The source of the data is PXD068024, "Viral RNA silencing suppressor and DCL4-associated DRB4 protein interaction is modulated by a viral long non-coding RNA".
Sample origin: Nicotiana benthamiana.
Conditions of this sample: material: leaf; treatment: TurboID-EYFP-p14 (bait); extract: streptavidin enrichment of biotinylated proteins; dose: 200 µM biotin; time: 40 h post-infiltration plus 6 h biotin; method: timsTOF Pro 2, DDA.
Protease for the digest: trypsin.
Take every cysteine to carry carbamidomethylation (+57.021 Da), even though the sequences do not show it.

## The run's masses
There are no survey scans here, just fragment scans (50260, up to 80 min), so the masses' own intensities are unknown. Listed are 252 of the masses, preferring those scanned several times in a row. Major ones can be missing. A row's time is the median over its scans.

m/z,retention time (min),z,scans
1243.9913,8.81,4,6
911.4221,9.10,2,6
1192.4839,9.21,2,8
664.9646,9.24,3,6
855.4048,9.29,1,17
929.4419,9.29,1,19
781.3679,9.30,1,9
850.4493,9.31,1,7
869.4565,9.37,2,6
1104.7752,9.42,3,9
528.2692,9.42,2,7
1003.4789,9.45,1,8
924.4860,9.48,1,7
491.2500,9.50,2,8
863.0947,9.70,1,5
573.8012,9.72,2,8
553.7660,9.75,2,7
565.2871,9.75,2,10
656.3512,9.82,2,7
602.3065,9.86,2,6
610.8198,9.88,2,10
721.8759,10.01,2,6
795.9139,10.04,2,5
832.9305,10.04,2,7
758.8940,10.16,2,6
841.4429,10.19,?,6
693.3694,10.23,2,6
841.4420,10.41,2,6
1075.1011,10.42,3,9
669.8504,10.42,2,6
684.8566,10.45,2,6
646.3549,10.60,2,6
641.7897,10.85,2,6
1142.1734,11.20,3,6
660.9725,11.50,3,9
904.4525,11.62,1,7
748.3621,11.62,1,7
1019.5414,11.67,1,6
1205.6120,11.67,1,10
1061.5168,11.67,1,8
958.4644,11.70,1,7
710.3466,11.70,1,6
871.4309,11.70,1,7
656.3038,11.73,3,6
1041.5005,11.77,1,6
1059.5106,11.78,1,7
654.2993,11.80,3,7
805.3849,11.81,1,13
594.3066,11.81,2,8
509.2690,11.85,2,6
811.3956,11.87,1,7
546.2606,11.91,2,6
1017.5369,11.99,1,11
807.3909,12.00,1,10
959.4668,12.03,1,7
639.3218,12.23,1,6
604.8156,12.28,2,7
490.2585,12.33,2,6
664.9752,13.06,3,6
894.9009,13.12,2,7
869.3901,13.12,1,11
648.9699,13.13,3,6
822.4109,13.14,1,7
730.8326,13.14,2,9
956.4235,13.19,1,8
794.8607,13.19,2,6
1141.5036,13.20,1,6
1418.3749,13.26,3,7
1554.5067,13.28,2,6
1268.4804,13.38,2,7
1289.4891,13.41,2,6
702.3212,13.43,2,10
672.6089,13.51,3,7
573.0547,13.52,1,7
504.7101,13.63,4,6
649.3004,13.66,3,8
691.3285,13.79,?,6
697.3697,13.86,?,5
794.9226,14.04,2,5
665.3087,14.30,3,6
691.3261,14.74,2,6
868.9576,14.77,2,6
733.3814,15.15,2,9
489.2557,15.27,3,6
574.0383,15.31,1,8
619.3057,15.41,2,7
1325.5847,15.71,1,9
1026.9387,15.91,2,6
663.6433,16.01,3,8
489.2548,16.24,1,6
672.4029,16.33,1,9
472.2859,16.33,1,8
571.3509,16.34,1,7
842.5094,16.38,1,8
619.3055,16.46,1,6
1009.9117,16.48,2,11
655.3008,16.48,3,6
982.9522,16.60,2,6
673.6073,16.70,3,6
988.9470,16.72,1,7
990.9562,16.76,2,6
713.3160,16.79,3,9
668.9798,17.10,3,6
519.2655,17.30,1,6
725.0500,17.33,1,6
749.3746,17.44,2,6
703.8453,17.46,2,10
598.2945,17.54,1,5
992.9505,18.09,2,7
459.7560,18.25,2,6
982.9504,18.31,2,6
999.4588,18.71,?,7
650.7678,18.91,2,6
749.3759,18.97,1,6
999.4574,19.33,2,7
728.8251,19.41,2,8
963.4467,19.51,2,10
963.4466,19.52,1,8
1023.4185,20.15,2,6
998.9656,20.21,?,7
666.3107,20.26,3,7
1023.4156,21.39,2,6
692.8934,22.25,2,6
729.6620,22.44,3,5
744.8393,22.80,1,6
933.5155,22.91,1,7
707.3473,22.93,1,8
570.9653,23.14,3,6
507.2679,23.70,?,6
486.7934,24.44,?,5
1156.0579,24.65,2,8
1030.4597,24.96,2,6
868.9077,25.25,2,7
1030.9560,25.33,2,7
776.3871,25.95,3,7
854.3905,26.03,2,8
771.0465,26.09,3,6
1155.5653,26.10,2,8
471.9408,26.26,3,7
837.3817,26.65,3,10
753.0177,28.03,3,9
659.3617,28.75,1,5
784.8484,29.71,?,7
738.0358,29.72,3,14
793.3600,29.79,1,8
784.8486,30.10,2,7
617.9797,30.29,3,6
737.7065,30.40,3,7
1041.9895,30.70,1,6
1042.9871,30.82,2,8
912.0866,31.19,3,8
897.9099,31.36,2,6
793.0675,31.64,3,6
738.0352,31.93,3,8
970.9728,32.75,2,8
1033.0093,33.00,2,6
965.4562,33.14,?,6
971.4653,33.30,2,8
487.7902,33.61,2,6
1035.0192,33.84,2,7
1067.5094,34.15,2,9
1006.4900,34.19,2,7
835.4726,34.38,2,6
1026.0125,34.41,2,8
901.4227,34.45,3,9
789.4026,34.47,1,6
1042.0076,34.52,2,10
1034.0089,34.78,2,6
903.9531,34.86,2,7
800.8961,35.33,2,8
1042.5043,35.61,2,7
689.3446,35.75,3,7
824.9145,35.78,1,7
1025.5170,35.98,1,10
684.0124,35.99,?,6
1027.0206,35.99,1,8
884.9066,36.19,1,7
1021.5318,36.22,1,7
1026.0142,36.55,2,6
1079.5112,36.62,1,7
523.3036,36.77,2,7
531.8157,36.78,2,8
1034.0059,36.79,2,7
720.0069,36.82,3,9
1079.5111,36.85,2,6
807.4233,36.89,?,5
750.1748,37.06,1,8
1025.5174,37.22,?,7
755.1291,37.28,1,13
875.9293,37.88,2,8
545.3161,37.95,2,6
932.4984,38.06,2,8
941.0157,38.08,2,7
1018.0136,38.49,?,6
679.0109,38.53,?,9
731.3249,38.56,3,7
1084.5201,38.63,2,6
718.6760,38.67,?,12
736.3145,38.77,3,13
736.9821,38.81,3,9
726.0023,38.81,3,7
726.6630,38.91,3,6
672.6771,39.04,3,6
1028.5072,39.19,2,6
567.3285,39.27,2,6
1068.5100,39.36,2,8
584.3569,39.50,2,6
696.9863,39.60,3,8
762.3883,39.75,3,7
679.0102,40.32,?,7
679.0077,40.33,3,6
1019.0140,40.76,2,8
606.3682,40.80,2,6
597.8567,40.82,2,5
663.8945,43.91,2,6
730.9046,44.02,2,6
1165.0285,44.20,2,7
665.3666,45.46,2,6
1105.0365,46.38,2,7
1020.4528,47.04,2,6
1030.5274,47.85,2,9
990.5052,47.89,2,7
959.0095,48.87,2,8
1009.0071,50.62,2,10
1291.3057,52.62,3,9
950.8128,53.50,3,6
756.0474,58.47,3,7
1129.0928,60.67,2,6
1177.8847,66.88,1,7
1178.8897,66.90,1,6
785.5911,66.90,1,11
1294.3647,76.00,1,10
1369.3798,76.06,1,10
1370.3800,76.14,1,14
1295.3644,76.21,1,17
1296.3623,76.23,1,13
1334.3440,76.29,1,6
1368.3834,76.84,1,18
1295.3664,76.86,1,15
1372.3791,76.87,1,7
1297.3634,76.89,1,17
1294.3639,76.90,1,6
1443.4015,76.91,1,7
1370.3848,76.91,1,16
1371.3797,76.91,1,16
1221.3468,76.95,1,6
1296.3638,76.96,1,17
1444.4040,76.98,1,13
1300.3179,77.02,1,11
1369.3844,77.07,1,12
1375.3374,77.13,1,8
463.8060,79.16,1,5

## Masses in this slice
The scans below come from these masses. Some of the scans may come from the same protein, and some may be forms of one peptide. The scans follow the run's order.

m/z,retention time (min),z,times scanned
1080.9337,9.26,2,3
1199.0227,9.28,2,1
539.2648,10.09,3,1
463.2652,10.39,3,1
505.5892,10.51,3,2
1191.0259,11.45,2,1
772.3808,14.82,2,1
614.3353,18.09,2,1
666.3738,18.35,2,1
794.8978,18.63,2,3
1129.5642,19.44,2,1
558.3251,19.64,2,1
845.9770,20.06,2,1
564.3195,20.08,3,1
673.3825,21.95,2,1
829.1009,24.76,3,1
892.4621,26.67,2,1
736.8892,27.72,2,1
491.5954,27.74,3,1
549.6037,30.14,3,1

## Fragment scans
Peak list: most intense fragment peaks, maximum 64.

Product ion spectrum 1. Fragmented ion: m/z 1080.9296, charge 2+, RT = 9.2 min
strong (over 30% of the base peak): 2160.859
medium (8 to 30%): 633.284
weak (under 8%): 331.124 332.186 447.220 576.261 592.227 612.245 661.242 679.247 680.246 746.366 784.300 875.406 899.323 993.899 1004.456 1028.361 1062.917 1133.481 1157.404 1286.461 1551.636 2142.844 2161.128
Peak assignments: 447.220 (y4), 576.261 (y5 +E), 633.284 (y6 +G), 746.366 (y7 +I), 875.406 (y8 +E), 1004.456 (y9 +E), 1133.481 (y10 +E), 1551.636 (y14), 993.899 (y19++), 784.300 (b9), 899.323 (b10 +D), 1028.361 (b11 +E), 1157.404 (b12 +E), 1286.461 (b13 +E), 331.124 (b4-H2O), 592.227 (b7-H2O), 679.247 (b8-H2O), 2160.859 (p)
Proposed sequence: SSSSSSSSSDEEEEIGEDGQK
Confidence: 99%

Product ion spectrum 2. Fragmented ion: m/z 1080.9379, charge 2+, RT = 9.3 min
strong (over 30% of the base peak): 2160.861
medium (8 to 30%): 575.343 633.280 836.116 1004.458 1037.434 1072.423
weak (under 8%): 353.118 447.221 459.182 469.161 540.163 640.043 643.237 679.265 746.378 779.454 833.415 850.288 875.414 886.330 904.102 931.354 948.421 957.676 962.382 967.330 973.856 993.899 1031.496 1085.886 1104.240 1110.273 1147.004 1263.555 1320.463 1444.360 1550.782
Same precursor as scan 1 and at about the same time. The peaks in common include that scan's y4, y6, y7, y8, y9 and y19++.
Peak assignments: 447.221 (y4), 633.280 (y6 +GE), 746.378 (y7 +I), 875.414 (y8 +E), 1004.458 (y9 +E), 993.899 (y19++), 1037.434 (y20++ +S), 679.265 (b8-H2O), 1072.423 (p-NH3++), 2160.861 (p)
Proposed sequence: SSSSSSSSSDEEEEIGEDGQK
Confidence: 90%

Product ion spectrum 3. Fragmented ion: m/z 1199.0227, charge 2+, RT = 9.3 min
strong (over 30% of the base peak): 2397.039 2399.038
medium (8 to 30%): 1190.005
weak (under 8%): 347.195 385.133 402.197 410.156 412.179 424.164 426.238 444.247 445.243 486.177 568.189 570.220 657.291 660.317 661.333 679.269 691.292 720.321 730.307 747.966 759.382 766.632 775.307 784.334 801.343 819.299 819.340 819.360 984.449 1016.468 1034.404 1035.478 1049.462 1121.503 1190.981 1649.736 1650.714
Peak assignments: 347.195 (y3 +AEK), 444.247 (y4 +P), 660.317 (y6 +DT), 759.382 (y7 +V), 1121.503 (y10 +SM[Oxidation]Q), 1649.736 (y16), 691.292 (b8), 819.340 (b10 +GA), 426.238 (y4-H2O), 1016.468 (y9-H2O), 412.179 (b5-H2O), 730.307 (b9-H2O), 801.343 (b10-H2O), 1190.005 (p-H2O++), 2397.039 (p)
Proposed sequence: AAGTESSSGAPSSGESM[Oxidation]QVDTPAEK
Confidence: 90%

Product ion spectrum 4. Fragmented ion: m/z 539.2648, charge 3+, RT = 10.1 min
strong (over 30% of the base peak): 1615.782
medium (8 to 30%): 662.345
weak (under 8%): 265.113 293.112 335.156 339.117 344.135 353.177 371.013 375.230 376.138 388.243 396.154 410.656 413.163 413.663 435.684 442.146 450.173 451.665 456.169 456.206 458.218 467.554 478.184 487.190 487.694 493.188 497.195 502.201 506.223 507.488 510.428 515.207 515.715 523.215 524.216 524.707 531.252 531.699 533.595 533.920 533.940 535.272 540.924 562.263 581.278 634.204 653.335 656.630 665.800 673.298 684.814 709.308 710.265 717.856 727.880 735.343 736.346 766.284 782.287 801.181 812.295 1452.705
Peak assignments: 375.230 (y3 +LDK), 662.345 (y11++), 1452.705 (y12 +E), 293.112 (b2 +YE), 735.343 (b12++), 653.335 (y11-H2O++), 717.856 (y12-H2O++), 265.113 (a2), 533.595 (p-NH3+++), 1615.782 (p)
Proposed sequence: YEETEEKKGFLDK
Confidence: 35%

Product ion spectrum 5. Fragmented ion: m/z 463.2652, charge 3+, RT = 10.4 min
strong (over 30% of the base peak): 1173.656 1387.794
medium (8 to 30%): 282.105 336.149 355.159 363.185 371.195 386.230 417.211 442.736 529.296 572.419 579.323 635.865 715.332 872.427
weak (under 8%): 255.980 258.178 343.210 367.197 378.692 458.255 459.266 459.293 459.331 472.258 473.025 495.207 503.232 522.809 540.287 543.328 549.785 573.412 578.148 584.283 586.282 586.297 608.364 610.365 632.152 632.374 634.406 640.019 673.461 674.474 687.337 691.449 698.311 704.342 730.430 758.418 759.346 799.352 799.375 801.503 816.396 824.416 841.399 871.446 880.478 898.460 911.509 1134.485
Peak assignments: 459.331 (y4), 572.419 (y5 +I), 673.461 (y6 +T), 472.258 (b4), 586.297 (b5 +N), 715.332 (b6 +E), 816.396 (b7 +T), 258.178 (y2-NH3), 698.311 (b6-NH3), 799.352 (b7-NH3), 343.210 (a3), 1387.794 (p)
Proposed sequence: DRVTNETIALKK
Confidence: 70%

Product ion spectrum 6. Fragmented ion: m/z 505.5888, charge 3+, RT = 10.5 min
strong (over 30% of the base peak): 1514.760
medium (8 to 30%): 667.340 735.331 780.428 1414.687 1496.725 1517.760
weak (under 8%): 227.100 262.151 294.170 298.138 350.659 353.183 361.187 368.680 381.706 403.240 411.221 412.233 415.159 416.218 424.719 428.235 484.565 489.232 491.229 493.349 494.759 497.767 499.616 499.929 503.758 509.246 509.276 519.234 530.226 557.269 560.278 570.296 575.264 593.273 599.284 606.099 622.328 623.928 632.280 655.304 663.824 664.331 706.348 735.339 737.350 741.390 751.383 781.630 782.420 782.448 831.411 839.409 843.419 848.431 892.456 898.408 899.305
Peak assignments: 667.340 (y5), 780.428 (y6 +L), 503.758 (y8++ +PE), 509.246 (b4), 735.339 (b6 +PE), 848.431 (b7 +L), 424.719 (b7++), 381.706 (y6-H2O++), 892.456 (y7-NH3), 494.759 (y8-H2O++), 491.229 (b4-H2O), 831.411 (b7-NH3), 1514.760 (p)
Proposed sequence: HKENPELYTVER
Confidence: 40%

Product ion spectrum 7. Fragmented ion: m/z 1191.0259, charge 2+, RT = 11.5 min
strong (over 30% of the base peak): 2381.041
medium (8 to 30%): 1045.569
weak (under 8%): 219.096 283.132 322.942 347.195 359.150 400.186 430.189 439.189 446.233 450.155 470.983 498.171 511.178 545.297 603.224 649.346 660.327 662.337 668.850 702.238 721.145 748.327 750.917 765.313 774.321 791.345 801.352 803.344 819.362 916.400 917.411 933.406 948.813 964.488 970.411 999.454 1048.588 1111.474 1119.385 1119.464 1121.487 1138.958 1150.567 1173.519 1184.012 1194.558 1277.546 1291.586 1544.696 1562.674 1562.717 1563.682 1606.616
Peak assignments: 347.195 (y3 +AEK), 545.297 (y5 +TP), 660.327 (y6 +D), 1291.586 (y12), 1562.717 (y15 +PSS), 430.189 (b5), 748.327 (b9), 819.362 (b10 +A), 916.400 (b11 +P), 1544.696 (y15-H2O), 1111.474 (y23-NH3++), 801.352 (b10-H2O)
Proposed sequence: AAGTESSSGAPSSGESMQVDTPAEK
Confidence: 90%

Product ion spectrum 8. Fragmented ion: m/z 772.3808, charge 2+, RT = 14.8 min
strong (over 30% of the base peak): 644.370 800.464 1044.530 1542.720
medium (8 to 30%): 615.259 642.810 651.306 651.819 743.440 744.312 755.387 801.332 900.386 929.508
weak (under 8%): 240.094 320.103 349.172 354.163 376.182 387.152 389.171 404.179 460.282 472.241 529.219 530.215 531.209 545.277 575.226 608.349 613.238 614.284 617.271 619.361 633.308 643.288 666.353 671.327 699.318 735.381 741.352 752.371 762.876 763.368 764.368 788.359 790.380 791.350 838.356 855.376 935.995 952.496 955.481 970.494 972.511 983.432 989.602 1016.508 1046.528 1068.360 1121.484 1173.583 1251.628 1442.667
Peak assignments: 460.282 (y4), 644.370 (y6 +PS), 743.440 (y7 +V), 800.464 (y8 +G), 929.508 (y9 +E), 1044.530 (y10 +D), 1173.583 (y11 +E), 615.259 (b5), 744.312 (b6 +E), 801.332 (b7 +G), 900.386 (b8 +V), 642.810 (y12-NH3++), 354.163 (b3-NH3), 763.368 (p-H2O++), 387.152 (int. EQE)
Proposed sequence: LEQEDEGVPSTAIR
Confidence: 99%

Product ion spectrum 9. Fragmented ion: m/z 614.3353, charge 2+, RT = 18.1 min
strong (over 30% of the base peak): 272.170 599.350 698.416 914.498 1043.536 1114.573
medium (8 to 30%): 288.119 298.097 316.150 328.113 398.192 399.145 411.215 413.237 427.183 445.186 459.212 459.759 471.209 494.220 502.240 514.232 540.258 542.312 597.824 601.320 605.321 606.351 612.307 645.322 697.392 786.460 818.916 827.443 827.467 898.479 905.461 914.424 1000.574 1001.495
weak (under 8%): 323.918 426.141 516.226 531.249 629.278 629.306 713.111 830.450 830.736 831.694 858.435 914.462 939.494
Peak assignments: 272.170 (y2 +PR), 599.350 (y5 +IVD), 698.416 (y6 +V), 827.467 (y7 +E), 914.498 (y8 +S), 1043.536 (y9 +E), 1114.573 (y10 +A), 629.306 (b6), 601.320 (a6), 605.321 (p-H2O++), 288.119 (int. AES), 316.150 (int. SEV)
Proposed sequence: IAESEVIVDPR
Confidence: 99%

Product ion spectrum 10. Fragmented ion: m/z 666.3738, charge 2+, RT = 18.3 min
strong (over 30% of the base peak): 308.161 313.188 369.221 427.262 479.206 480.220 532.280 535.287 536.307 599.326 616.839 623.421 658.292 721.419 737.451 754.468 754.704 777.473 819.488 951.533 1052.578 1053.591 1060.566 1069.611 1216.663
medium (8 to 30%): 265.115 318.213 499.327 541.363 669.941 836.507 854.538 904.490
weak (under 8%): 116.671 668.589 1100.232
Peak assignments: 541.363 (y4), 754.468 (y6 +NV), 1069.611 (y9 +TDV), 616.839 (y10++ +Y), 479.206 (b4), 904.490 (b8), 1060.566 (b9 +R), 737.451 (y6-NH3), 369.221 (y6-NH3++), 836.507 (y7-NH3), 951.533 (y8-NH3), 1052.578 (y9-NH3), 313.188 (int. VNV)
Proposed sequence: VYTDVNVLRPR
Confidence: 99%

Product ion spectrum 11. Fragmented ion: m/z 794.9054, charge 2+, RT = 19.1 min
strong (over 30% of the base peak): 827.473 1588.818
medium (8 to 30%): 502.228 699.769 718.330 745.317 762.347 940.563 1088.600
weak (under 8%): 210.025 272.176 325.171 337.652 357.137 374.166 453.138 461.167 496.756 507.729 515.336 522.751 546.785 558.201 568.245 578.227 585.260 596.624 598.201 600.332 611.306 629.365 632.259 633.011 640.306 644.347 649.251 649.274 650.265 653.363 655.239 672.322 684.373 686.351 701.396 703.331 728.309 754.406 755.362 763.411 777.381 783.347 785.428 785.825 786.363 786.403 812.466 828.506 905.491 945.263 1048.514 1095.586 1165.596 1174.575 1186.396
Peak assignments: 515.336 (y4), 629.365 (y5 +N), 827.473 (y7 +PT), 940.563 (y8 +L), 374.166 (b4), 502.228 (b5 +Q), 649.251 (b6 +M[Oxidation]), 762.347 (b7 +L), 357.137 (b4-NH3), 585.260 (b6-CH4SO), 745.317 (b7-NH3), 786.403 (p-NH3++), 1588.818 (p), 653.363 (int. PTNVQL)
Proposed sequence: TSNAQM[Oxidation]LPTNVQLR
Confidence: 90%

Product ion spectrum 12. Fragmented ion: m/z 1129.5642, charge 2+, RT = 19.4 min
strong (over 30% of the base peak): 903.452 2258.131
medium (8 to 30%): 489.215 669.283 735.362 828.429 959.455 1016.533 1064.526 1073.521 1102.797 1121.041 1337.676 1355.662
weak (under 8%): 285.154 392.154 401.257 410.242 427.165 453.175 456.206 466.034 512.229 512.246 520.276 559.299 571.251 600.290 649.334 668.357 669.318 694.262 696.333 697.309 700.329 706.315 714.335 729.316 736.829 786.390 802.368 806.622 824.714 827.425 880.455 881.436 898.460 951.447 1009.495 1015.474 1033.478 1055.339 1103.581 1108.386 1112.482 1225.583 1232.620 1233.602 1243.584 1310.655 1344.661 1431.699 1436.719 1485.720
Peak assignments: 520.276 (y5), 735.362 (y7 +SQ), 903.452 (y9 +PA), 1016.533 (y10 +L), 1103.581 (y11 +S), 1232.620 (y12 +E), 1431.699 (y14 +AQ), 959.455 (y19++), 600.290 (b6), 714.335 (b7 +N), 827.425 (b8 +L), 898.460 (b9 +A), 1355.662 (b13), 1064.526 (y21-NH3++), 410.242 (b4-H2O), 696.333 (b7-H2O), 697.309 (b7-NH3), 880.455 (b9-H2O), 881.436 (b9-NH3), 1009.495 (b10-NH3), 1225.583 (b12-NH3), 1337.676 (b13-H2O), 1121.041 (p-NH3++), 2258.131 (p), 285.154 (int. GNL), 512.246 (int. PASQQ)
Proposed sequence: IQVSN[Deamidated]GNLAQESLPASQQTGSK
Confidence: 90%

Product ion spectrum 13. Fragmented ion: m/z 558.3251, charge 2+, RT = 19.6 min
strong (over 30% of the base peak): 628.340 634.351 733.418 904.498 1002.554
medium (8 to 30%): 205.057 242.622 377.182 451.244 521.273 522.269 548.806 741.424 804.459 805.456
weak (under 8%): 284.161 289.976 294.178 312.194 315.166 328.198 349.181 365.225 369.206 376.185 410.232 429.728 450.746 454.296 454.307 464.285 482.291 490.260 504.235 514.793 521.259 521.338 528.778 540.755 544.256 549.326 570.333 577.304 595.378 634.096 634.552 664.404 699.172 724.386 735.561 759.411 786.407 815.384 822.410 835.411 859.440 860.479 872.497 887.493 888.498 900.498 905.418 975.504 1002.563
Peak assignments: 521.273 (y5), 634.351 (y6 +L), 733.418 (y7 +V), 804.459 (y8 +A), 1002.554 (y10 +PT), 312.194 (b3 +LPT), 482.291 (b5 +AV), 595.378 (b6 +L), 504.235 (y5-NH3), 887.493 (y9-H2O), 294.178 (b3-H2O), 365.225 (b4-H2O), 464.285 (b5-H2O), 664.404 (b7-H2O), 549.326 (p-H2O++)
Proposed sequence: LPTAVLSTSAR
Confidence: 99%

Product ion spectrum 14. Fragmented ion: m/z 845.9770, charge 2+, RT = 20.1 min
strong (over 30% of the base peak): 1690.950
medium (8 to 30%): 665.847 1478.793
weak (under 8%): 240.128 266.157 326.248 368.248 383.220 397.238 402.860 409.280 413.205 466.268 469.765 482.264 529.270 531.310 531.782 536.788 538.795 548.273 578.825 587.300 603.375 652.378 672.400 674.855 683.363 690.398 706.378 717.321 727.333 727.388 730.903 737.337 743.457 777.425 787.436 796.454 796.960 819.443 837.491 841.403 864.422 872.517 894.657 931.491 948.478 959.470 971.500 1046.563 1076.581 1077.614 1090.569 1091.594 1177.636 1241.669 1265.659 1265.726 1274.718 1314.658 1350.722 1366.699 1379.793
Peak assignments: 603.375 (y5), 690.398 (y6 +S), 819.443 (y7 +E), 948.478 (y8 +E), 1076.581 (y9 +K), 538.795 (y9++), 1177.636 (y10 +T), 683.363 (y12++ +TS), 1478.793 (y13 +I), 796.454 (y14++ +L), 326.248 (b3 +VLI), 743.457 (b7), 872.517 (b8 +E), 672.400 (y6-H2O), 674.855 (y12-NH3++), 730.903 (y13-H2O++), 787.436 (y14-H2O++), 409.280 (b4-H2O), 1690.950 (p), 796.960 (y14++ isotope)
Proposed sequence: VLITSTKEESLTIEK
Confidence: 99%

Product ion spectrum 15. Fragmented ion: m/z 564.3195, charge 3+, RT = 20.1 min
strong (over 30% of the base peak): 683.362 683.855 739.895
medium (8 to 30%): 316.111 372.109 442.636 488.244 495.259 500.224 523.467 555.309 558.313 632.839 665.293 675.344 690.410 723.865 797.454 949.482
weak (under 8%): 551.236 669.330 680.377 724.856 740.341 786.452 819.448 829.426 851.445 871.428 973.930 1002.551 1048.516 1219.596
Same neutral mass as scan 14, at another charge and at about the same time. Shared peaks include that scan's y6, y7 and y12++.
Peak assignments: 690.410 (y6), 819.448 (y7 +E), 632.839 (y11++), 683.362 (y12++ +T), 558.313 (p-H2O+++)
Proposed sequence: VLITSTKEESLTIEK
Confidence: 90%

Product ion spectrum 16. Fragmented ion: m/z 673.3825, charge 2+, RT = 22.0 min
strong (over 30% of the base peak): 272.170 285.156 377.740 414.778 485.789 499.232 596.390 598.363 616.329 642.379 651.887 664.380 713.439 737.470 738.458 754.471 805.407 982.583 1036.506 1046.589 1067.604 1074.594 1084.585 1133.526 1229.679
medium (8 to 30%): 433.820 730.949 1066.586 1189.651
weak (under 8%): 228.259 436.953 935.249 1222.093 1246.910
Peak assignments: 272.170 (y2 +PR), 754.471 (y6), 377.740 (y6++), 982.583 (y8 +DI), 805.407 (b7), 1074.594 (b9 +LR), 1066.586 (y9-NH3), 1229.679 (y10-NH3), 664.380 (p-H2O++)
Proposed sequence: VYTDINVLRPR
Confidence: 90%

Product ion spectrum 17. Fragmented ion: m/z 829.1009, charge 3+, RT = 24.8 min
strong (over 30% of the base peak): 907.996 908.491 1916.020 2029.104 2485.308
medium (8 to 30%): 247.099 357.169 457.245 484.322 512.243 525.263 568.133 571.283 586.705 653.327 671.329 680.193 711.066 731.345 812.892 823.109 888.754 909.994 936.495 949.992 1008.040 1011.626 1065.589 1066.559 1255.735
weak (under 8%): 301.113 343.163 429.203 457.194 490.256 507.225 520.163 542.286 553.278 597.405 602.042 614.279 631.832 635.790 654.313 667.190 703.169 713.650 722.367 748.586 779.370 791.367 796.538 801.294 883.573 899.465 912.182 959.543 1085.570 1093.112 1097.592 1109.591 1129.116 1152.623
Peak assignments: 597.405 (y5), 796.538 (y7 +AK), 883.573 (y8 +S), 1011.626 (y9 +Q), 907.996 (y16++), 1916.020 (y17 +T), 2029.104 (y18 +L), 1093.112 (y20++ +GV), 301.113 (b3 +NDA), 671.329 (b7), 899.465 (y16-NH3++), 949.992 (y17-NH3++), 653.327 (b7-H2O), 654.313 (b7-NH3), 823.109 (p-H2O+++), 2485.308 (p), 343.163 (int. DAGV)
Proposed sequence: NDAGVLTPSDNFKDQSAKPLVIR
Confidence: 90%

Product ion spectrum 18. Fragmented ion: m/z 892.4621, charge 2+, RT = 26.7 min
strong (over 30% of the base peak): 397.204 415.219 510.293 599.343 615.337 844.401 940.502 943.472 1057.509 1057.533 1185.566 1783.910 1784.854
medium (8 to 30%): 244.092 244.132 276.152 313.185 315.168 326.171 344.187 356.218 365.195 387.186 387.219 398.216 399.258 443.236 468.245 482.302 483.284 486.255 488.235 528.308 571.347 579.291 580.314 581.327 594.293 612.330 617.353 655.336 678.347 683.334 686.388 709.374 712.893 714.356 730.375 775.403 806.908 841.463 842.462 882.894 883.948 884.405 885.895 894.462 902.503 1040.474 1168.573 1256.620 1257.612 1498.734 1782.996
Peak assignments: 276.152 (y2 +EK), 615.337 (y5 +PIE), 730.375 (y6 +D), 844.401 (y7 +N), 943.472 (y8 +V), 1057.509 (y9 +N), 1185.566 (y10 +Q), 1256.620 (y11 +A), 1498.734 (y13 +EL), 415.219 (b4), 528.308 (b5 +L), 599.343 (b6 +A), 940.502 (b9 +QNV), 387.186 (y3-H2O), 1040.474 (y9-NH3), 397.204 (b4-H2O), 510.293 (b5-H2O), 581.327 (b6-H2O), 709.374 (b7-H2O), 571.347 (a6), 883.948 (p-NH3++), 1783.910 (p), 313.185 (int. LAQ), 326.171 (int. DPI), 356.218 (int. LEL)
Proposed sequence: TALELAQNVNDPIEEK
Confidence: 99%

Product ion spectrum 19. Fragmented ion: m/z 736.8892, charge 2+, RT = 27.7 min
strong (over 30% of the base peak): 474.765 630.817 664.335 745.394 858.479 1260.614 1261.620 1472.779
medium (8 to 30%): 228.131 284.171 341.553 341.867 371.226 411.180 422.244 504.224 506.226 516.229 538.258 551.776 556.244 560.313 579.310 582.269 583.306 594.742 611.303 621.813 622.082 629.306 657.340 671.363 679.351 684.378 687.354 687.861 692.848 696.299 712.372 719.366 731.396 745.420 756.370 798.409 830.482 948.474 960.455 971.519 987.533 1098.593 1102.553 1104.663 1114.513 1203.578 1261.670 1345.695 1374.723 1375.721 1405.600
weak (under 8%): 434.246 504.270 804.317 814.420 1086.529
Peak assignments: 284.171 (y2 +HK), 560.313 (y4 +YL), 745.394 (y6 +NA), 858.479 (y7 +L), 987.533 (y8 +E), 1102.553 (y9 +D), 551.776 (y9++), 1203.578 (y10 +T), 1260.614 (y11 +G), 630.817 (y11++), 687.354 (y12++ +L), 371.226 (b4), 621.813 (y11-H2O++), 687.861 (y12++ isotope), 1261.620 (y11 isotope)
Proposed sequence: VLGTDELNAYLHK
Confidence: 99%

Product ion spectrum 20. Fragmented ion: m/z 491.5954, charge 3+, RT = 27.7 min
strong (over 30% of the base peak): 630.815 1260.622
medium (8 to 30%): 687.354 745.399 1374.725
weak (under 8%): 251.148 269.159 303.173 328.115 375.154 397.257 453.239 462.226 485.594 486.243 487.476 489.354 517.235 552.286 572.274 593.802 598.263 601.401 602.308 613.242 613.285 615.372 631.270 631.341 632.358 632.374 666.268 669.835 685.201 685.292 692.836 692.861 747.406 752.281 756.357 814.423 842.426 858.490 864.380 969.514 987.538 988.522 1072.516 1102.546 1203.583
The same neutral mass as scan 19, at another charge and at about the same time. The peaks in common include scan 19's y6, y7, y8, y9, y10, y11, y11++ and y12++.
Peak assignments: 397.257 (y3 +LHK), 745.399 (y6 +NAY), 858.490 (y7 +L), 987.538 (y8 +E), 1102.546 (y9 +D), 1203.583 (y10 +T), 602.308 (y10++), 1260.622 (y11 +G), 630.815 (y11++), 687.354 (y12++ +L), 842.426 (b8), 969.514 (y8-H2O), 593.802 (y10-NH3++), 485.594 (p-H2O+++), 251.148 (int. LH)
Proposed sequence: VLGTDELNAYLHK
Confidence: 99%

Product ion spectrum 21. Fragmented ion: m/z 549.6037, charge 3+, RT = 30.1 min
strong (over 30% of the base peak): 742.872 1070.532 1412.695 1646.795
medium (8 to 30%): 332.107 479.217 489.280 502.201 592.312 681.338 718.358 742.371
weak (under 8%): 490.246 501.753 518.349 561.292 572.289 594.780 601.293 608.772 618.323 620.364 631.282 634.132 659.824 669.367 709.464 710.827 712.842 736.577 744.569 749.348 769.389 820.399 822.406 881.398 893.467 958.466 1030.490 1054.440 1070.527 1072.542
Peak assignments: 489.280 (y5), 618.323 (y6 +E), 749.348 (y7 +M), 820.399 (y8 +A), 1070.532 (y10 +LH), 592.312 (y11++ +L), 1412.695 (y13 +DN), 742.371 (y14++ +A), 601.293 (y6-NH3), 881.398 (b8-NH3), 1646.795 (p)
Proposed sequence: YADNLLHAMEGVSAR
Confidence: 99%

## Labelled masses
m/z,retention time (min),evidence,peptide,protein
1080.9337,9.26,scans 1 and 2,SSSSSSSSSDEEEEIGEDGQK,Phosphoprotein ECPP44 (A0A1S4A5C7)
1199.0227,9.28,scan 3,AAGTESSSGAPSSGESM[Oxidation]QVDTPAEK,26S proteasome non-ATPase regulatory subunit 1 homolog (A0A1U7VI00)
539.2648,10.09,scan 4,YEETEEKKGFLDK (only a guess),"Phosphoprotein ECPP44 (A0A1S4A5C7), if the peptide is right"
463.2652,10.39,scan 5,DRVTNETIALKK (uncertain),"cyclin-dependent kinase (A0A1U7VLQ8), if the peptide is right"
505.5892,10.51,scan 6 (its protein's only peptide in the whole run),HKENPELYTVER (only a guess),"Uncharacterized protein LOC104216203 (A0A1U7VQA0), if the peptide is right (rests on one peptide)"
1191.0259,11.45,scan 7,AAGTESSSGAPSSGESMQVDTPAEK,26S proteasome non-ATPase regulatory subunit 1 homolog (A0A1U7VI00)
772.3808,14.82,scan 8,LEQEDEGVPSTAIR,cyclin-dependent kinase (A0A1U7VLQ8)
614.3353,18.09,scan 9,IAESEVIVDPR,"Protein FLUORESCENT IN BLUE LIGHT, chloroplastic-like isoform X1 (A0A1U7WLM6)"
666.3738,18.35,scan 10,VYTDVNVLRPR,Casein kinase II subunit alpha (A0A1U7W1B7)
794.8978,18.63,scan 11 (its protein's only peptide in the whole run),TSNAQM[Oxidation]LPTNVQLR,Beta-galactosidase (A0A1U7WAN8) (rests on one peptide)
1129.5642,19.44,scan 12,IQVSN[Deamidated]GNLAQESLPASQQTGSK,Membrane protein of ER body-like protein isoform X1 (A0A1U7Y0K2)
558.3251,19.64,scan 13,LPTAVLSTSAR,26S proteasome non-ATPase regulatory subunit 1 homolog (A0A1U7VI00)
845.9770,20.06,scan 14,VLITSTKEESLTIEK,Membrane protein of ER body-like protein isoform X1 (A0A1U7Y0K2)
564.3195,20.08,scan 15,VLITSTKEESLTIEK,Membrane protein of ER body-like protein isoform X1 (A0A1U7Y0K2)
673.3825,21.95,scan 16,VYTDINVLRPR,a variant or close relative of Casein kinase II subunit alpha (A0A1U7W1B7)
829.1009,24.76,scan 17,NDAGVLTPSDNFKDQSAKPLVIR,a variant or close relative of Membrane protein of ER body-like protein isoform X1 (A0A1U7Y0K2)
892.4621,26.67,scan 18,TALELAQNVNDPIEEK,"Protein FLUORESCENT IN BLUE LIGHT, chloroplastic-like isoform X1 (A0A1U7WLM6)"
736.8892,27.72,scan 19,VLGTDELNAYLHK,Casein kinase II subunit alpha (A0A1U7W1B7)
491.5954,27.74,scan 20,VLGTDELNAYLHK,Casein kinase II subunit alpha (A0A1U7W1B7)
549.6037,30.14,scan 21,YADNLLHAMEGVSAR,Pollen-specific leucine-rich repeat extensin-like protein 2 (A0A1U7X6K0)

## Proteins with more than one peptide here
- Scans 3, 7 and 13: 2 peptides of 26S proteasome non-ATPase regulatory subunit 1 homolog (LOC104216223, A0A1U7VI00, Nicotiana sylvestris). These scans cover residues 844-854 and 872-896 of its 996 residues.
- Scans 9 and 18: 2 peptides of Protein FLUORESCENT IN BLUE LIGHT, chloroplastic-like isoform X1 (LOC104225102, A0A1U7WLM6, Nicotiana sylvestris). These scans cover residues 156-166 and 195-210 of its 283 residues.
- Scans 10, 16, 19 and 20: 3 peptides of Casein kinase II subunit alpha (LOC104221609, A0A1U7W1B7, Nicotiana sylvestris) or of its close relatives.
- Scans 12, 14, 15 and 17: 3 peptides of Membrane protein of ER body-like protein isoform X1 (LOC104242138, A0A1U7Y0K2, Nicotiana sylvestris) or of its close relatives.